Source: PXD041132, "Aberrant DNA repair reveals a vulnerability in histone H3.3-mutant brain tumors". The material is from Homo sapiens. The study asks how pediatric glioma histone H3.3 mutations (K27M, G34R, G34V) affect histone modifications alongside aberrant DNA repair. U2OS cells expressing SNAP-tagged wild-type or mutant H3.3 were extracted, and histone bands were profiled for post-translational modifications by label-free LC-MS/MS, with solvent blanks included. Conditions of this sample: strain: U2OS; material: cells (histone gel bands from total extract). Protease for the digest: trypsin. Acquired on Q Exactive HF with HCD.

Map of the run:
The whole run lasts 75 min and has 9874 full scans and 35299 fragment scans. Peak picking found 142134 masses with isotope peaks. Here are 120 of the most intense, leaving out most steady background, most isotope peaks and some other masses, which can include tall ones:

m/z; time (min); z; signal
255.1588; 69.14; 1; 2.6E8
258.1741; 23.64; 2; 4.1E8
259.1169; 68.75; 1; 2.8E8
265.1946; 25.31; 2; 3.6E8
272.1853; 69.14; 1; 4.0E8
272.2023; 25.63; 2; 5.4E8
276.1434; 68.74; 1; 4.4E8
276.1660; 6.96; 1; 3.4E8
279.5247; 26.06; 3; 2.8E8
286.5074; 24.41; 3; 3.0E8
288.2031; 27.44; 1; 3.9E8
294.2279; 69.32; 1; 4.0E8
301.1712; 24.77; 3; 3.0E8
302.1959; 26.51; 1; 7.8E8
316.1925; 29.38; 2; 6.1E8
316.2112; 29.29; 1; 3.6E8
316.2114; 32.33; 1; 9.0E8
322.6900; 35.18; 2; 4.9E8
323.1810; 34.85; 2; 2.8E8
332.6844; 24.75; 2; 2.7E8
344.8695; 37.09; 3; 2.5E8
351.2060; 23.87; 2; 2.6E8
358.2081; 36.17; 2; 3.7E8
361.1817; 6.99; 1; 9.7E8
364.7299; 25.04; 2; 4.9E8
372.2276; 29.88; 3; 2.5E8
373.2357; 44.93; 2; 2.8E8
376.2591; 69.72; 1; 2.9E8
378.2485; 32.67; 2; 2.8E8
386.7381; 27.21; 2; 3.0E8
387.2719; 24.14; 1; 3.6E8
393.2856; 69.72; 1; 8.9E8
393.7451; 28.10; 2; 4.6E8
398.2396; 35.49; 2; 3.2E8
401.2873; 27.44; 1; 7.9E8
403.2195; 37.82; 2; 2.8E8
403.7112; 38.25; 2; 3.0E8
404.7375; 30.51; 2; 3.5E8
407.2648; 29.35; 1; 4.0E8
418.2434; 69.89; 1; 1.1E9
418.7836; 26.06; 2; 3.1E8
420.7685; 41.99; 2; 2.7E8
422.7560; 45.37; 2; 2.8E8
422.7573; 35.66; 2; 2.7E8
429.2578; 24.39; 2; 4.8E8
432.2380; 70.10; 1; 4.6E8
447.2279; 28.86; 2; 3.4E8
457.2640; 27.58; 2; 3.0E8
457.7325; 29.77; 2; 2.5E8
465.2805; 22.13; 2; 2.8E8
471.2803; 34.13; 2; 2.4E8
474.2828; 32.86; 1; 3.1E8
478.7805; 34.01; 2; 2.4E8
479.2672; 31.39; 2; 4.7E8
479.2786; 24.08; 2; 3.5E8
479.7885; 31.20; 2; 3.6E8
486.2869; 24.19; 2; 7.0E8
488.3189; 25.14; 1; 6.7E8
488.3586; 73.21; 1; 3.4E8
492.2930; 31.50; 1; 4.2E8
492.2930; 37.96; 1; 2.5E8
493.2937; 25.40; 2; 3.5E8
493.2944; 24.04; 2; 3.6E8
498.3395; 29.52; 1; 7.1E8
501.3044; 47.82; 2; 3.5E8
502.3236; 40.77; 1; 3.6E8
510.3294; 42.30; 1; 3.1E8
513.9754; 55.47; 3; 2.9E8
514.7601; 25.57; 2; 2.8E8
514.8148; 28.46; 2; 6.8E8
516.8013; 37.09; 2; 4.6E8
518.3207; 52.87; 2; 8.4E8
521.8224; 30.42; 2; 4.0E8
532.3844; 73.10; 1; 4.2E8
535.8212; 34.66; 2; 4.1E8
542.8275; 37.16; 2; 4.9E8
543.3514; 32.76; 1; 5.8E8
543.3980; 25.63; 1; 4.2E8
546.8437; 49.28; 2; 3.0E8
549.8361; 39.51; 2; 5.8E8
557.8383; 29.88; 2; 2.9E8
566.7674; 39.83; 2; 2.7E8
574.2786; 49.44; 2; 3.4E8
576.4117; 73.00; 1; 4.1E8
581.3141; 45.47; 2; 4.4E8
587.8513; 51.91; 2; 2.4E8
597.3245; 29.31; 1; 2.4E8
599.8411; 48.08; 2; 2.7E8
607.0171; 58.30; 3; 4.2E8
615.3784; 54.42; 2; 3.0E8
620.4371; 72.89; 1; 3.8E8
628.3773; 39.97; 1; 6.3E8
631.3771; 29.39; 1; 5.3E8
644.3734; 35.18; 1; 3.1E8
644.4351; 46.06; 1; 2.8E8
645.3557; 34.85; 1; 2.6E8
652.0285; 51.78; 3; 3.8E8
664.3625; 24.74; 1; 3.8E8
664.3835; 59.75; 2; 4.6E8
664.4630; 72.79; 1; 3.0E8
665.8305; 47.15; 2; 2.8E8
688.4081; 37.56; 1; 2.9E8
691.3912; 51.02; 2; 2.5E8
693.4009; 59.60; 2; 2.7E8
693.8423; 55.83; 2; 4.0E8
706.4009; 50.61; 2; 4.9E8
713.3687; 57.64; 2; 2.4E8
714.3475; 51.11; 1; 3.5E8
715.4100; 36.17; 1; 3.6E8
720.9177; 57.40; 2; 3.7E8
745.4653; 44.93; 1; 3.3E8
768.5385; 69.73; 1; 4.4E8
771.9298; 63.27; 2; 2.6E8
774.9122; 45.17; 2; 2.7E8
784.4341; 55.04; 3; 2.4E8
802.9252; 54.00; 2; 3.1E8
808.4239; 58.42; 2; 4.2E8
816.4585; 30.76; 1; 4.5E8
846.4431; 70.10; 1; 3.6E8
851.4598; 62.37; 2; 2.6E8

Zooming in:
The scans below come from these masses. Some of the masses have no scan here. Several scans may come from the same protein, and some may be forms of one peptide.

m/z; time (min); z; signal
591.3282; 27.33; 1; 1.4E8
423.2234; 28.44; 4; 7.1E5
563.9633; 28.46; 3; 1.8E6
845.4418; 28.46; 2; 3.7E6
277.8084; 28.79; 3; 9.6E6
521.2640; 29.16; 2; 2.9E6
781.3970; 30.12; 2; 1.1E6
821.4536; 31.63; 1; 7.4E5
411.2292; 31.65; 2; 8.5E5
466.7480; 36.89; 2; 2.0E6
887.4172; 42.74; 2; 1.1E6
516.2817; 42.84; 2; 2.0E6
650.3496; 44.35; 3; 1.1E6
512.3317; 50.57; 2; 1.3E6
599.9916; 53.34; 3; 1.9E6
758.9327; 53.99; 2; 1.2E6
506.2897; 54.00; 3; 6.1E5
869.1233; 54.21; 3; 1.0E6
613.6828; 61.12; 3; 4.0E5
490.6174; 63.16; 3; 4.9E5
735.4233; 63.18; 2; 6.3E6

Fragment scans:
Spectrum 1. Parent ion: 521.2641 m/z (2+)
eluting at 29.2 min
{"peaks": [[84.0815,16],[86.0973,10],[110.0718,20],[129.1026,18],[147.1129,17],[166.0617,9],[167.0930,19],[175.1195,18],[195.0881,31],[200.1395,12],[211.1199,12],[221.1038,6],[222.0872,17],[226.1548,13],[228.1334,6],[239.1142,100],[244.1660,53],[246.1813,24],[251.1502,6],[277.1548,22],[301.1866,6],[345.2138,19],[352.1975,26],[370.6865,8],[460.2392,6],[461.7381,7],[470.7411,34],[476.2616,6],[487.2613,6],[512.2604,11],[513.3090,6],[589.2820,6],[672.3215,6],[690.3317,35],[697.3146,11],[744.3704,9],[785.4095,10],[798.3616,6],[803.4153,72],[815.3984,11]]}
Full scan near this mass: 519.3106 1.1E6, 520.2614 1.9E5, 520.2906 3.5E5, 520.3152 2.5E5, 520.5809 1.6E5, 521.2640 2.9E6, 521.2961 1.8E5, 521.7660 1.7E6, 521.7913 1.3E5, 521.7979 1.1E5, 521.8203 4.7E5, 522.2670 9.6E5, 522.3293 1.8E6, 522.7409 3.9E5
Call: THLTEDTPK (confidence 99%)
From: Sterol-4-alpha-carboxylate 3-dehydrogenase, decarboxylating (NSDHL, Q15738)
Assigned peaks: 84.08 -> immonium K-NH3; 86.10 -> immonium L/I; 110.07 -> immonium H; 129.10 -> y1-H2O; 147.11 -> y1; 211.12 -> a2; 221.10 -> b2-H2O; 226.15 -> y2-H2O; 239.11 -> b2; 244.17 -> y2; 251.15 -> internal-HL; 345.21 -> y3; 352.20 -> b3; 460.24 -> y4; 461.74 -> y8-H2O++; 470.74 -> y8++; 512.26 -> precursor-H2O++; 589.28 -> y5; 672.32 -> y6-H2O; 690.33 -> y6; 697.31 -> b6; 785.41 -> y7-H2O; 798.36 -> b7; 803.42 -> y7

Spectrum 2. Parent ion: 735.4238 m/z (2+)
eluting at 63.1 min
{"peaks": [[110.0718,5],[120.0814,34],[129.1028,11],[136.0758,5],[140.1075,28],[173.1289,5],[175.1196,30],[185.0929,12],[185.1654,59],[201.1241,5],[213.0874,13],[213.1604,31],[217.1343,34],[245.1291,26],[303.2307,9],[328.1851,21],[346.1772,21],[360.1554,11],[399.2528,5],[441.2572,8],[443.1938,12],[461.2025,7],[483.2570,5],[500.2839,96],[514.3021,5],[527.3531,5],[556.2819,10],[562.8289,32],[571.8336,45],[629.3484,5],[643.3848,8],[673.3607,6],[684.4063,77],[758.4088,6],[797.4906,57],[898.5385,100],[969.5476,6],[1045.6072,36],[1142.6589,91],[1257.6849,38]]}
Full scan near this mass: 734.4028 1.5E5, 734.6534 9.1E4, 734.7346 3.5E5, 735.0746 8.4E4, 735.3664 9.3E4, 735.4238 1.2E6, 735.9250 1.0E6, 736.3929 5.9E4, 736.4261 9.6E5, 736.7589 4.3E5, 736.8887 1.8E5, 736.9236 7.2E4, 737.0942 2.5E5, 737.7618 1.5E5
Call: VLDPFTIK(+56.03)PLDR (confidence 90%)
From: Transketolase (TKT, P29401)
Assigned peaks: 120.08 -> immonium F; 175.12 -> y1; 185.09 -> internal-DP-CO; 185.17 -> a2; 213.09 -> internal-DP; 213.16 -> b2; 217.13 -> internal-PF-CO; 245.13 -> internal-PF; 328.19 -> b3; 346.18 -> internal-PFT; 360.16 -> internal-DPF; 399.25 -> y6++; 441.26 -> y7-NH3++; 461.20 -> internal-DPFT; 483.26 -> y4-NH3; 500.28 -> y4; 514.30 -> y8-H2O++; 562.83 -> y9-H2O++; 571.83 -> y9++; 629.35 -> y10++; 643.38 -> internal-PFTIK(+56.03); 673.36 -> b6; 684.41 -> y5; 797.49 -> y6; 898.54 -> y7; 1045.61 -> y8; 1142.66 -> y9; 1257.68 -> y10

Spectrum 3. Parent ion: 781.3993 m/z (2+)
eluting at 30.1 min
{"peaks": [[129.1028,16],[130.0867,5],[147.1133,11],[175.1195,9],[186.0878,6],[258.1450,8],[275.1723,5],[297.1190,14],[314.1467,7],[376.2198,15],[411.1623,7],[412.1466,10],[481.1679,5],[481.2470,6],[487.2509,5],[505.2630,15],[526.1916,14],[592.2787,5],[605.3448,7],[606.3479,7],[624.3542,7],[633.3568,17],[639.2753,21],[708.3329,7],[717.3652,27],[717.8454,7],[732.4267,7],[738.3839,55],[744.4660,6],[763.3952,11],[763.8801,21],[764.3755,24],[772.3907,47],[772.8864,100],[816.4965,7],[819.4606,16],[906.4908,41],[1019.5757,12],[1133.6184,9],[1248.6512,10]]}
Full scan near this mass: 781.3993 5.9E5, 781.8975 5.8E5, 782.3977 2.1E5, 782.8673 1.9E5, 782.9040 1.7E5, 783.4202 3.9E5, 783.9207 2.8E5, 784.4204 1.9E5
Call: QGQDNLSSVKETQK (confidence 90%)
From: Endoplasmic reticulum resident protein 29 (ERP29, P30040)
Assigned peaks: 129.10 -> y1-H2O; 130.09 -> y1-NH3; 147.11 -> y1; 186.09 -> b2; 258.15 -> y2-NH3; 275.17 -> y2; 297.12 -> b3-NH3; 314.15 -> b3; 376.22 -> y3; 411.16 -> b4-H2O; 412.15 -> b4-NH3; 487.25 -> y4-H2O; 505.26 -> y4; 526.19 -> b5-NH3; 633.36 -> y5; 639.28 -> b6-NH3; 717.37 -> y13++; 732.43 -> y6; 772.39 -> precursor-H2O++; 772.89 -> precursor-NH3++; 819.46 -> y7; 906.49 -> y8; 1019.58 -> y9; 1133.62 -> y10; 1248.65 -> y11

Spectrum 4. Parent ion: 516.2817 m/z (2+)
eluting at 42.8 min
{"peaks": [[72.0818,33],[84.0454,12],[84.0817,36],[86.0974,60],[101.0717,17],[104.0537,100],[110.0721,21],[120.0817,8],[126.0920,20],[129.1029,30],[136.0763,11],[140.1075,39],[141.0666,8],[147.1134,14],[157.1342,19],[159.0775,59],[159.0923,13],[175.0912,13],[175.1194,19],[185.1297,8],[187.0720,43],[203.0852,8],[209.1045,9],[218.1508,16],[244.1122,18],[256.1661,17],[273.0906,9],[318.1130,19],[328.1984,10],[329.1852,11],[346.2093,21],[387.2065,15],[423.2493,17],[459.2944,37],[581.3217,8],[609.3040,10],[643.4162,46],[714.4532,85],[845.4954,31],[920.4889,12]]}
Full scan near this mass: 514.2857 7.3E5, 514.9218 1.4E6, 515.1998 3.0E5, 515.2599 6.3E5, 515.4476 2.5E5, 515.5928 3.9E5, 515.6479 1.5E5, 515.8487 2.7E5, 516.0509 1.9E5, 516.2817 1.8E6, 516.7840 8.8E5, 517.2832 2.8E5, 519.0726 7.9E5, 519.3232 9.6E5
Call: DAMAK(+56.03)IQAK (confidence 90%)
From: Reticulon-4 (RTN4, Q9NQC3)
Assigned peaks: 84.05 -> immonium Q-NH3; 84.08 -> immonium K-NH3; 86.10 -> immonium L/I; 101.07 -> immonium Q; 104.05 -> immonium M; 129.10 -> y1-H2O; 147.11 -> y1; 159.08 -> a2; 175.09 -> internal-AM-CO; 187.07 -> b2; 203.09 -> internal-AM; 218.15 -> y2; 256.17 -> internal-AK(+56.03); 318.11 -> b3; 328.20 -> y3-H2O; 329.19 -> y3-NH3; 346.21 -> y3; 387.21 -> internal-MAK(+56.03); 423.25 -> y7++; 459.29 -> y4; 643.42 -> y5; 714.45 -> y6; 845.50 -> y7

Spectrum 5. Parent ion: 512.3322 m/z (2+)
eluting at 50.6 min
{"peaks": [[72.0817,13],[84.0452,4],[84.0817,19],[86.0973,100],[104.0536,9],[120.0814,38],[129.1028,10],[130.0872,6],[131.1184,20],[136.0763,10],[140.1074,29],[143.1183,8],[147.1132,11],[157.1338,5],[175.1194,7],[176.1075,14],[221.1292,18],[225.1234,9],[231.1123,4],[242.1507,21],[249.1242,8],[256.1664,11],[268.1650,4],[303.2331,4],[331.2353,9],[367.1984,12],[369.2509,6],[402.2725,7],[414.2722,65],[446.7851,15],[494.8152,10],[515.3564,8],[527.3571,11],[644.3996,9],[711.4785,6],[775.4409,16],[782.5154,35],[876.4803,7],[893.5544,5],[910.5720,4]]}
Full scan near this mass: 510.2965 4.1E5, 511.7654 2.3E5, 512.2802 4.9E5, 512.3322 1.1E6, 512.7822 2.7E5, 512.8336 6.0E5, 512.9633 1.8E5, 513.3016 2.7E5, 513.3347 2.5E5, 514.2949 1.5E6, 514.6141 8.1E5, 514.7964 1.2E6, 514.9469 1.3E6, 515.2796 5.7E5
Call: IQAK(+56.03)IPGLK (confidence 90%)
From: Reticulon-4 (RTN4, Q9NQC3)
Assigned peaks: 84.05 -> immonium Q-NH3; 84.08 -> immonium K-NH3; 86.10 -> immonium L/I; 129.10 -> y1-H2O; 130.09 -> y1-NH3; 147.11 -> y1; 225.12 -> b2-NH3; 242.15 -> b2; 256.17 -> internal-AK(+56.03); 268.17 -> internal-IPG; 369.25 -> internal-AK(+56.03)I; 414.27 -> y4; 527.36 -> y5; 711.48 -> y6; 782.52 -> y7; 893.55 -> y8-NH3; 910.57 -> y8

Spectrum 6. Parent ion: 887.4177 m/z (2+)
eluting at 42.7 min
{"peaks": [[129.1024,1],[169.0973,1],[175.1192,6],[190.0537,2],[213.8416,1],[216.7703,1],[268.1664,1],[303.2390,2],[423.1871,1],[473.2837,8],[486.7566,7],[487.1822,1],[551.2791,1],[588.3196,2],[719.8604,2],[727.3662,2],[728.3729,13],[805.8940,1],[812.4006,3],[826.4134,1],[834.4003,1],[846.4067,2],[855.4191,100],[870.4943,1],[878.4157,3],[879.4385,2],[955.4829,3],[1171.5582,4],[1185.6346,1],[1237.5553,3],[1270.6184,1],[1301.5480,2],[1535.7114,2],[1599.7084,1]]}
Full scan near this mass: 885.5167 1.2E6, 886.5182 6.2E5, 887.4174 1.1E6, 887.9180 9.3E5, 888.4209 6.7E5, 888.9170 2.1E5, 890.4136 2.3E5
Call: (+42.01)-M(+15.99)EPAVSEPMRDQVAR (confidence 99%)
From: Sterol-4-alpha-carboxylate 3-dehydrogenase, decarboxylating (NSDHL, Q15738)
Assigned peaks: 175.12 -> y1; 190.05 -> b1; 268.17 -> internal-PAV; 423.19 -> b4-CH4SO; 473.28 -> y4; 486.76 -> y8++; 487.18 -> b4; 551.28 -> y9++; 719.86 -> y13-NH3++; 728.37 -> y13++; 855.42 -> precursor-CH4SO++; 878.42 -> precursor-H2O++; 955.48 -> y8-NH3; 1171.56 -> y10-NH3; 1237.56 -> b11-CH4SO; 1270.62 -> y11-NH3; 1301.55 -> b11; 1535.71 -> b14-CH4SO; 1599.71 -> b14

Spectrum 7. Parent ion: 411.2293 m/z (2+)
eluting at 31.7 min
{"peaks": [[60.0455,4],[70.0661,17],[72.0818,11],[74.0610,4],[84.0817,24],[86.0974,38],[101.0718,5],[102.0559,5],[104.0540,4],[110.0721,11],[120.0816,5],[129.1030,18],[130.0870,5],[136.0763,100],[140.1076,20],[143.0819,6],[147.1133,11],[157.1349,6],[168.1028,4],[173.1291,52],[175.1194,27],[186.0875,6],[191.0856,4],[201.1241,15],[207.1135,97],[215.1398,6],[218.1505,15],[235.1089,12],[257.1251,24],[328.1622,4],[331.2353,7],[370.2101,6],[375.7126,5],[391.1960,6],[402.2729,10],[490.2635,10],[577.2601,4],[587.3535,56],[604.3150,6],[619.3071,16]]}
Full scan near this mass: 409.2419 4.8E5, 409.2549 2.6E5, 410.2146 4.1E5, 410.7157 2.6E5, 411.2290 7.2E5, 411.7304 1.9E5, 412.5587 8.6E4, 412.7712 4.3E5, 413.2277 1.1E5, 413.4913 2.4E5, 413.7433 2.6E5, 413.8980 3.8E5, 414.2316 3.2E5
Call: AYGQALAK (confidence 99%)
From: Transketolase (TKT, P29401)
Assigned peaks: 84.08 -> immonium K-NH3; 86.10 -> immonium L/I; 101.07 -> immonium Q; 129.10 -> y1-H2O; 130.09 -> y1-NH3; 136.08 -> immonium Y; 147.11 -> y1; 186.09 -> internal-GQ; 201.12 -> y2-NH3; 207.11 -> a2; 218.15 -> y2; 235.11 -> b2; 257.13 -> internal-GQA; 331.24 -> y3; 370.21 -> internal-GQAL; 375.71 -> y7++; 402.27 -> y4; 587.35 -> y6; 604.32 -> b6

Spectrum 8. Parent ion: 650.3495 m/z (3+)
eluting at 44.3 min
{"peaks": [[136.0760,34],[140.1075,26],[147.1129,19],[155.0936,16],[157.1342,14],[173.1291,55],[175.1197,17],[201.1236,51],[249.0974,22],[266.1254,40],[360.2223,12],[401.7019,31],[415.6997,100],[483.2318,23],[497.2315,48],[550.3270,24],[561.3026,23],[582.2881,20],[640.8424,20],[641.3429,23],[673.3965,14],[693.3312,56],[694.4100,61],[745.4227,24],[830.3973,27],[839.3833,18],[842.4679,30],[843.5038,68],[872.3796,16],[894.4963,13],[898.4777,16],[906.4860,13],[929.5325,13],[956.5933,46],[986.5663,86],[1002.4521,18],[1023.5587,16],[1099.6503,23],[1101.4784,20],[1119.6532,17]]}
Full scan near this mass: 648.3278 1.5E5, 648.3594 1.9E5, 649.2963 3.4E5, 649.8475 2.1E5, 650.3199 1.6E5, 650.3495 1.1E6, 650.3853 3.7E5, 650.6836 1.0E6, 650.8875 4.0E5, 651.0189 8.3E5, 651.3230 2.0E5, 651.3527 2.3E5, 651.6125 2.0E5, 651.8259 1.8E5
Call: HQAQIDHYLGLANKNVK (confidence 99%)
From: Reticulon-4 (RTN4, Q9NQC3)
Assigned peaks: 136.08 -> immonium Y; 147.11 -> y1; 249.10 -> b2-NH3; 266.13 -> b2; 360.22 -> y3; 415.70 -> b7++; 497.23 -> b8++; 582.29 -> b10++; 673.40 -> y6; 693.33 -> b6; 830.40 -> b7; 842.47 -> y15++; 843.50 -> y8; 906.49 -> y16++; 956.59 -> y9; 1119.65 -> y10

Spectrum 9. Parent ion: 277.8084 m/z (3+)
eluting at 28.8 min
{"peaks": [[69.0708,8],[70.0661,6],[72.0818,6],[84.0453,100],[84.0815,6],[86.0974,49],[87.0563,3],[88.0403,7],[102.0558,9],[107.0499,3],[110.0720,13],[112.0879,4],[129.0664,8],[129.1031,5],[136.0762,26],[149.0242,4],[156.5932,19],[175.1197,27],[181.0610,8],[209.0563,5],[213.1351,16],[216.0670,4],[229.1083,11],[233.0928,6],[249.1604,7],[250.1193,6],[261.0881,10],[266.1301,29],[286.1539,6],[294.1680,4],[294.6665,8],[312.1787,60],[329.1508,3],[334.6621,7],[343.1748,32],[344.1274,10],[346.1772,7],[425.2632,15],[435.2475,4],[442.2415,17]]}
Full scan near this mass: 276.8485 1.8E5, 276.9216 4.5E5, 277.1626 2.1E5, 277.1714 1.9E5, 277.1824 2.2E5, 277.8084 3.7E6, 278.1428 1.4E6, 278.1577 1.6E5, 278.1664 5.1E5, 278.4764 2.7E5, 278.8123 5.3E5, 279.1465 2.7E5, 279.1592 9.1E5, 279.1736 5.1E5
Call: no reliable match

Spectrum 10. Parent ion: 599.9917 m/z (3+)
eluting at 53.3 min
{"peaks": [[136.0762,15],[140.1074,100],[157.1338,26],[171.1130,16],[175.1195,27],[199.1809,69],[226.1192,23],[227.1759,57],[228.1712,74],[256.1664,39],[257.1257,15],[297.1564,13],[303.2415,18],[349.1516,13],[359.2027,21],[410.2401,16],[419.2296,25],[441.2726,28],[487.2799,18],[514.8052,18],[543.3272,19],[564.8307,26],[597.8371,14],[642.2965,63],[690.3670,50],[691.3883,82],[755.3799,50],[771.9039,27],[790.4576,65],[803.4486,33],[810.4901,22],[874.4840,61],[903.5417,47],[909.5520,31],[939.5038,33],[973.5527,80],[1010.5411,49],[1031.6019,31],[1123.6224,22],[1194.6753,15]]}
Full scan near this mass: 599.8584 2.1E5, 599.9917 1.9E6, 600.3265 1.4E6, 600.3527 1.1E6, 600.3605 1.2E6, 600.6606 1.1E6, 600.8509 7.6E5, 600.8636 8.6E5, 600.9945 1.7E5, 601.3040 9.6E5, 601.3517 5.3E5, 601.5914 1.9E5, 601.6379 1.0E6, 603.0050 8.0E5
Call: K(+56.03)AYGQALAK(+56.03)LGHASDR (confidence 90%)
From: Transketolase (TKT, P29401)
Assigned peaks: 136.08 -> immonium Y; 157.13 -> a1; 175.12 -> y1; 228.17 -> a2; 256.17 -> b2; 257.13 -> internal-GQA; 349.15 -> internal-YGQ; 419.23 -> b3; 597.84 -> y11++; 642.30 -> y6; 755.38 -> y7; 771.90 -> y14++; 939.50 -> y8; 1010.54 -> y9; 1123.62 -> y10

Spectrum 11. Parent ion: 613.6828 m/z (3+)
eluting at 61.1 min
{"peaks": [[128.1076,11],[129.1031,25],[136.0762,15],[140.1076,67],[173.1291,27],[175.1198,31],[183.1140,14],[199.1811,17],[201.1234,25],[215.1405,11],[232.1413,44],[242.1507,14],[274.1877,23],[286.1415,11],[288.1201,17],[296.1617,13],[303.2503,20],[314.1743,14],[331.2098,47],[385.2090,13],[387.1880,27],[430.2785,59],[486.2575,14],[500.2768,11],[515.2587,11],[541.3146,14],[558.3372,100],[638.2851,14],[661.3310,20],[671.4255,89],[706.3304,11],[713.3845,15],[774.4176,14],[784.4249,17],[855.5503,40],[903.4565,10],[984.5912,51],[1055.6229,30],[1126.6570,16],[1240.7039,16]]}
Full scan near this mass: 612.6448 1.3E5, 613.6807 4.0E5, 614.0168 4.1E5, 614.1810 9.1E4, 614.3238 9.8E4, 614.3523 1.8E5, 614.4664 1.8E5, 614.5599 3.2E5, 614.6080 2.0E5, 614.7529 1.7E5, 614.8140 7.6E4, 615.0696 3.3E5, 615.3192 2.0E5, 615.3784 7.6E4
Call: VTADVINAAEK(+56.03)LQVVGR (confidence 90%)
From: D-3-phosphoglycerate dehydrogenase (PHGDH, O43175)
Assigned peaks: 173.13 -> a2; 175.12 -> y1; 183.11 -> b2-H2O; 201.12 -> b2; 232.14 -> y2; 242.15 -> internal-LQ; 286.14 -> internal-ADV; 288.12 -> internal-TAD; 296.16 -> internal-EK(+56.03)-H2O; 314.17 -> internal-EK(+56.03); 331.21 -> y3; 385.21 -> internal-AEK(+56.03); 387.19 -> b4; 430.28 -> y4; 486.26 -> b5; 541.31 -> y5-NH3; 558.34 -> y5; 671.43 -> y6; 713.38 -> b7; 784.42 -> b8; 855.55 -> y7; 984.59 -> y8; 1055.62 -> y9; 1126.66 -> y10; 1240.70 -> y11

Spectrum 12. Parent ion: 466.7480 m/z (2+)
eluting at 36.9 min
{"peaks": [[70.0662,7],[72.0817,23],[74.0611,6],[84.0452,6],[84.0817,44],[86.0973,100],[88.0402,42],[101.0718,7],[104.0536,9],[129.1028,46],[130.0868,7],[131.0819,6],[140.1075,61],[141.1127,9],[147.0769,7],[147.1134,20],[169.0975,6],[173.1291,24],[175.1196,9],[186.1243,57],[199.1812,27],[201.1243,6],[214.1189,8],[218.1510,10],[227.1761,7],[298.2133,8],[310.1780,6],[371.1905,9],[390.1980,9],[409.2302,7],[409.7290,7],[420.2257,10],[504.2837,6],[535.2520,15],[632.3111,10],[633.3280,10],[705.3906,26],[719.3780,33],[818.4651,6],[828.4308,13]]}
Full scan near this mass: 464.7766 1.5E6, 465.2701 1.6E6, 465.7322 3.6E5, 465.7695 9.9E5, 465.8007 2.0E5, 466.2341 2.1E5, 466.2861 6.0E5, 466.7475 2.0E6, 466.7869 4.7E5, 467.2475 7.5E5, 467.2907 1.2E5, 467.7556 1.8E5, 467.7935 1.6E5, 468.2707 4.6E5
Call: NVK(+56.03)DAMAK (confidence 90%)
From: Reticulon-4 (RTN4, Q9NQC3)
Assigned peaks: 72.08 -> immonium V; 84.08 -> immonium K-NH3; 88.04 -> immonium D; 104.05 -> immonium M; 129.10 -> y1-H2O; 130.09 -> y1-NH3; 147.11 -> y1; 186.12 -> a2; 201.12 -> y2-NH3; 214.12 -> b2; 218.15 -> y2; 409.73 -> y7++; 420.23 -> y4; 535.25 -> y5; 719.38 -> y6

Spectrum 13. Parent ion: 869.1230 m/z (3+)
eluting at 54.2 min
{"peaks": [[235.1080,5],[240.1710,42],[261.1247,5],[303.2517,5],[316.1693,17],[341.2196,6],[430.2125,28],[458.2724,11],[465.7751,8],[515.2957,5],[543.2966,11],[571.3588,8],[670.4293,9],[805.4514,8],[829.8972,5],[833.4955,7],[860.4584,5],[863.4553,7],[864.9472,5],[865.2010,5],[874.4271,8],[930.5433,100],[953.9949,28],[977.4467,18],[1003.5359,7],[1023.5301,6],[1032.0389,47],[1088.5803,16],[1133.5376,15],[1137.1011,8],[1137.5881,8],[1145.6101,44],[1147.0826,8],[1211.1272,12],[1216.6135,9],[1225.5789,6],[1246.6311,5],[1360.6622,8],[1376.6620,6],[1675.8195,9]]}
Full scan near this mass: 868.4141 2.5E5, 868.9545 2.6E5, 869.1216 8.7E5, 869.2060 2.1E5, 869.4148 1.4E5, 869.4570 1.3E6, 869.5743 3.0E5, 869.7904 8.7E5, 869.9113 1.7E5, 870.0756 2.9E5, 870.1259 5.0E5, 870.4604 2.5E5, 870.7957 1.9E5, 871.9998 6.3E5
Call: K(+56.03)MNLGVGAYRDDNGKPYVLPSVR (confidence 90%)
From: Aspartate aminotransferase, mitochondrial (GOT2, P00505)
Assigned peaks: 235.11 -> internal-AY; 261.12 -> internal-PY; 316.17 -> b2; 430.21 -> b3; 458.27 -> y4; 465.78 -> y8++; 543.30 -> b4; 571.36 -> y5; 670.43 -> y6; 829.90 -> b15-NH3++; 833.50 -> y7; 863.46 -> precursor-NH3+++; 930.54 -> y8; 953.99 -> y17++; 1003.54 -> y18++; 1023.53 -> y19-NH3++; 1032.04 -> y19++; 1088.58 -> y20++; 1137.10 -> y21-NH3++; 1145.61 -> y21++; 1211.13 -> y22++; 1376.66 -> b12; 1675.82 -> b15

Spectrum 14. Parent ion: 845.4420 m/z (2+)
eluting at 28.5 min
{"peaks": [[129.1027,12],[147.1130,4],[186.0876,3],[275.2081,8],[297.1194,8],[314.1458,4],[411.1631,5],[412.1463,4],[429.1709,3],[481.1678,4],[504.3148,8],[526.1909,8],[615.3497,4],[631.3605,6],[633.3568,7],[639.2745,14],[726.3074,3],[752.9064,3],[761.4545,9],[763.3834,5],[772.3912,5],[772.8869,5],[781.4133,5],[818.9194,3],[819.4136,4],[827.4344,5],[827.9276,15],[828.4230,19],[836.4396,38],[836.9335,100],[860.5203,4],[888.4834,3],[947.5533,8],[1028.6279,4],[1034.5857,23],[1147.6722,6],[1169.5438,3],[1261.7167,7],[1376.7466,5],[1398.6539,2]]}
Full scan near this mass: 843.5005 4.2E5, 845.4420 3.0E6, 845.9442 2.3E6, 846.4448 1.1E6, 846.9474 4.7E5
Against scan 3, the neutral mass is about 128.09 Da heavier. The peaks in common include scan 3's b2, b3 and y1. Moved by the same mass: that scan's y3 to 504.31 (y4 here), y4 to 633.36 (y5 here), y5 to 761.45 (y6 here), y6 to 860.52 (y7 here), y7 to 947.55 (y8 here).
Call: QGQDNLSSVKETQKK (confidence 99%)
From: Endoplasmic reticulum resident protein 29 (ERP29, P30040)
Assigned peaks: 129.10 -> y1-H2O; 147.11 -> y1; 186.09 -> b2; 275.21 -> y2; 297.12 -> b3-NH3; 314.15 -> b3; 411.16 -> b4-H2O; 412.15 -> b4-NH3; 429.17 -> b4; 504.31 -> y4; 526.19 -> b5-NH3; 615.35 -> y5-H2O; 631.36 -> y11++; 633.36 -> y5; 639.27 -> b6-NH3; 726.31 -> b7-NH3; 752.91 -> y13++; 761.45 -> y6; 763.38 -> b14-H2O++; 772.39 -> b14++; 772.89 -> b14++ M+1; 781.41 -> y14++; 836.44 -> precursor-H2O++; 836.93 -> precursor-NH3++; 860.52 -> y7; 947.55 -> y8; 1034.59 -> y9; 1147.67 -> y10; 1169.54 -> b11-NH3; 1261.72 -> y11; 1376.75 -> y12; 1398.65 -> b13-NH3

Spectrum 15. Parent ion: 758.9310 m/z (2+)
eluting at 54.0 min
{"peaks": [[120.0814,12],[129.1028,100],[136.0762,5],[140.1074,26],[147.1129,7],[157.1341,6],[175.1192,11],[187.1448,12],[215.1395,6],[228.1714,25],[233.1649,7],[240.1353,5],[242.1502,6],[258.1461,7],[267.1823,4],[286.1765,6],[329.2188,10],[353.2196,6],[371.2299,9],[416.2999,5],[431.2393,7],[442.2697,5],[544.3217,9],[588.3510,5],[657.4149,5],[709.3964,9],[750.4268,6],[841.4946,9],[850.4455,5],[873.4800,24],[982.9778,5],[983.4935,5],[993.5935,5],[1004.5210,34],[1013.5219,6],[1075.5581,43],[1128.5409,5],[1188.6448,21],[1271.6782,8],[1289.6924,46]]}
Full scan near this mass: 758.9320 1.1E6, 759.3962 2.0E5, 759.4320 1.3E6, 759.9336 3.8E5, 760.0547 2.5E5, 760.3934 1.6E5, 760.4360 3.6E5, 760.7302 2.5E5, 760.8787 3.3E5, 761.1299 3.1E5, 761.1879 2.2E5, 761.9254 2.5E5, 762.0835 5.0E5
Call: VKTLAMDTILANAR (confidence 99%)
From: Glucosamine-6-phosphate deaminase 1 (GNPDA1, P46926)
Assigned peaks: 175.12 -> y1; 187.14 -> internal-TL-CO; 215.14 -> internal-TL; 228.17 -> b2; 286.18 -> internal-TLA; 329.22 -> b3; 431.24 -> y4; 544.32 -> y5; 709.40 -> y13++; 873.48 -> y8; 1004.52 -> y9; 1075.56 -> y10; 1188.64 -> y11; 1289.69 -> y12

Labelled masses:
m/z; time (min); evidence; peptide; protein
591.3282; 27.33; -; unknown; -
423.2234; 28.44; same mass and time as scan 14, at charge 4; QGQDNLSSVKETQKK; ERP29
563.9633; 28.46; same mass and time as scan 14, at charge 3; QGQDNLSSVKETQKK; ERP29
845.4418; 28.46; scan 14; QGQDNLSSVKETQKK; ERP29
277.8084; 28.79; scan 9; unknown; -
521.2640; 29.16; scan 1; THLTEDTPK; NSDHL
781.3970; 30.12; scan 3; QGQDNLSSVKETQK; ERP29
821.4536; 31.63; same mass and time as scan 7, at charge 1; AYGQALAK; TKT
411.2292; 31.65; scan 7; AYGQALAK; TKT
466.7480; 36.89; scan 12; NVK(+56.03)DAMAK; RTN4
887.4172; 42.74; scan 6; (+42.01)-M(+15.99)EPAVSEPMRDQVAR; NSDHL
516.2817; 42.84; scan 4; DAMAK(+56.03)IQAK; RTN4
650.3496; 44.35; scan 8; HQAQIDHYLGLANKNVK; RTN4
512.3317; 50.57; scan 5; IQAK(+56.03)IPGLK; RTN4
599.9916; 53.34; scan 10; K(+56.03)AYGQALAK(+56.03)LGHASDR; TKT
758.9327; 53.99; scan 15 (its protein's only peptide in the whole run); VKTLAMDTILANAR; GNPDA1 (rests on one peptide)
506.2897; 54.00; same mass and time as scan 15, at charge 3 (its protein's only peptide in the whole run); VKTLAMDTILANAR; GNPDA1 (rests on one peptide)
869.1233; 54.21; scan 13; K(+56.03)MNLGVGAYRDDNGKPYVLPSVR; GOT2
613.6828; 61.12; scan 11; VTADVINAAEK(+56.03)LQVVGR; PHGDH
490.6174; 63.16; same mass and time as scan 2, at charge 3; VLDPFTIK(+56.03)PLDR; TKT
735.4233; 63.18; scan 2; VLDPFTIK(+56.03)PLDR; TKT

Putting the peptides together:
- Scans 1 and 6: 2 peptides of Sterol-4-alpha-carboxylate 3-dehydrogenase, decarboxylating (NSDHL, Q15738). These scans cover residues 1-24 of its 373 residues.
- Scans 2, 7 and 10: 3 peptides of Transketolase (TKT, P29401). These scans cover residues 319-334 and 531-542 of its 623 residues.
- Scans 3 and 14: 2 peptides of Endoplasmic reticulum resident protein 29 (ERP29, P30040). These scans cover residues 183-197 of its 261 residues.
- Scans 4, 5, 8 and 12: 4 peptides of Reticulon-4 (RTN4, Q9NQC3). These scans cover residues 1158-1188 of its 1192 residues.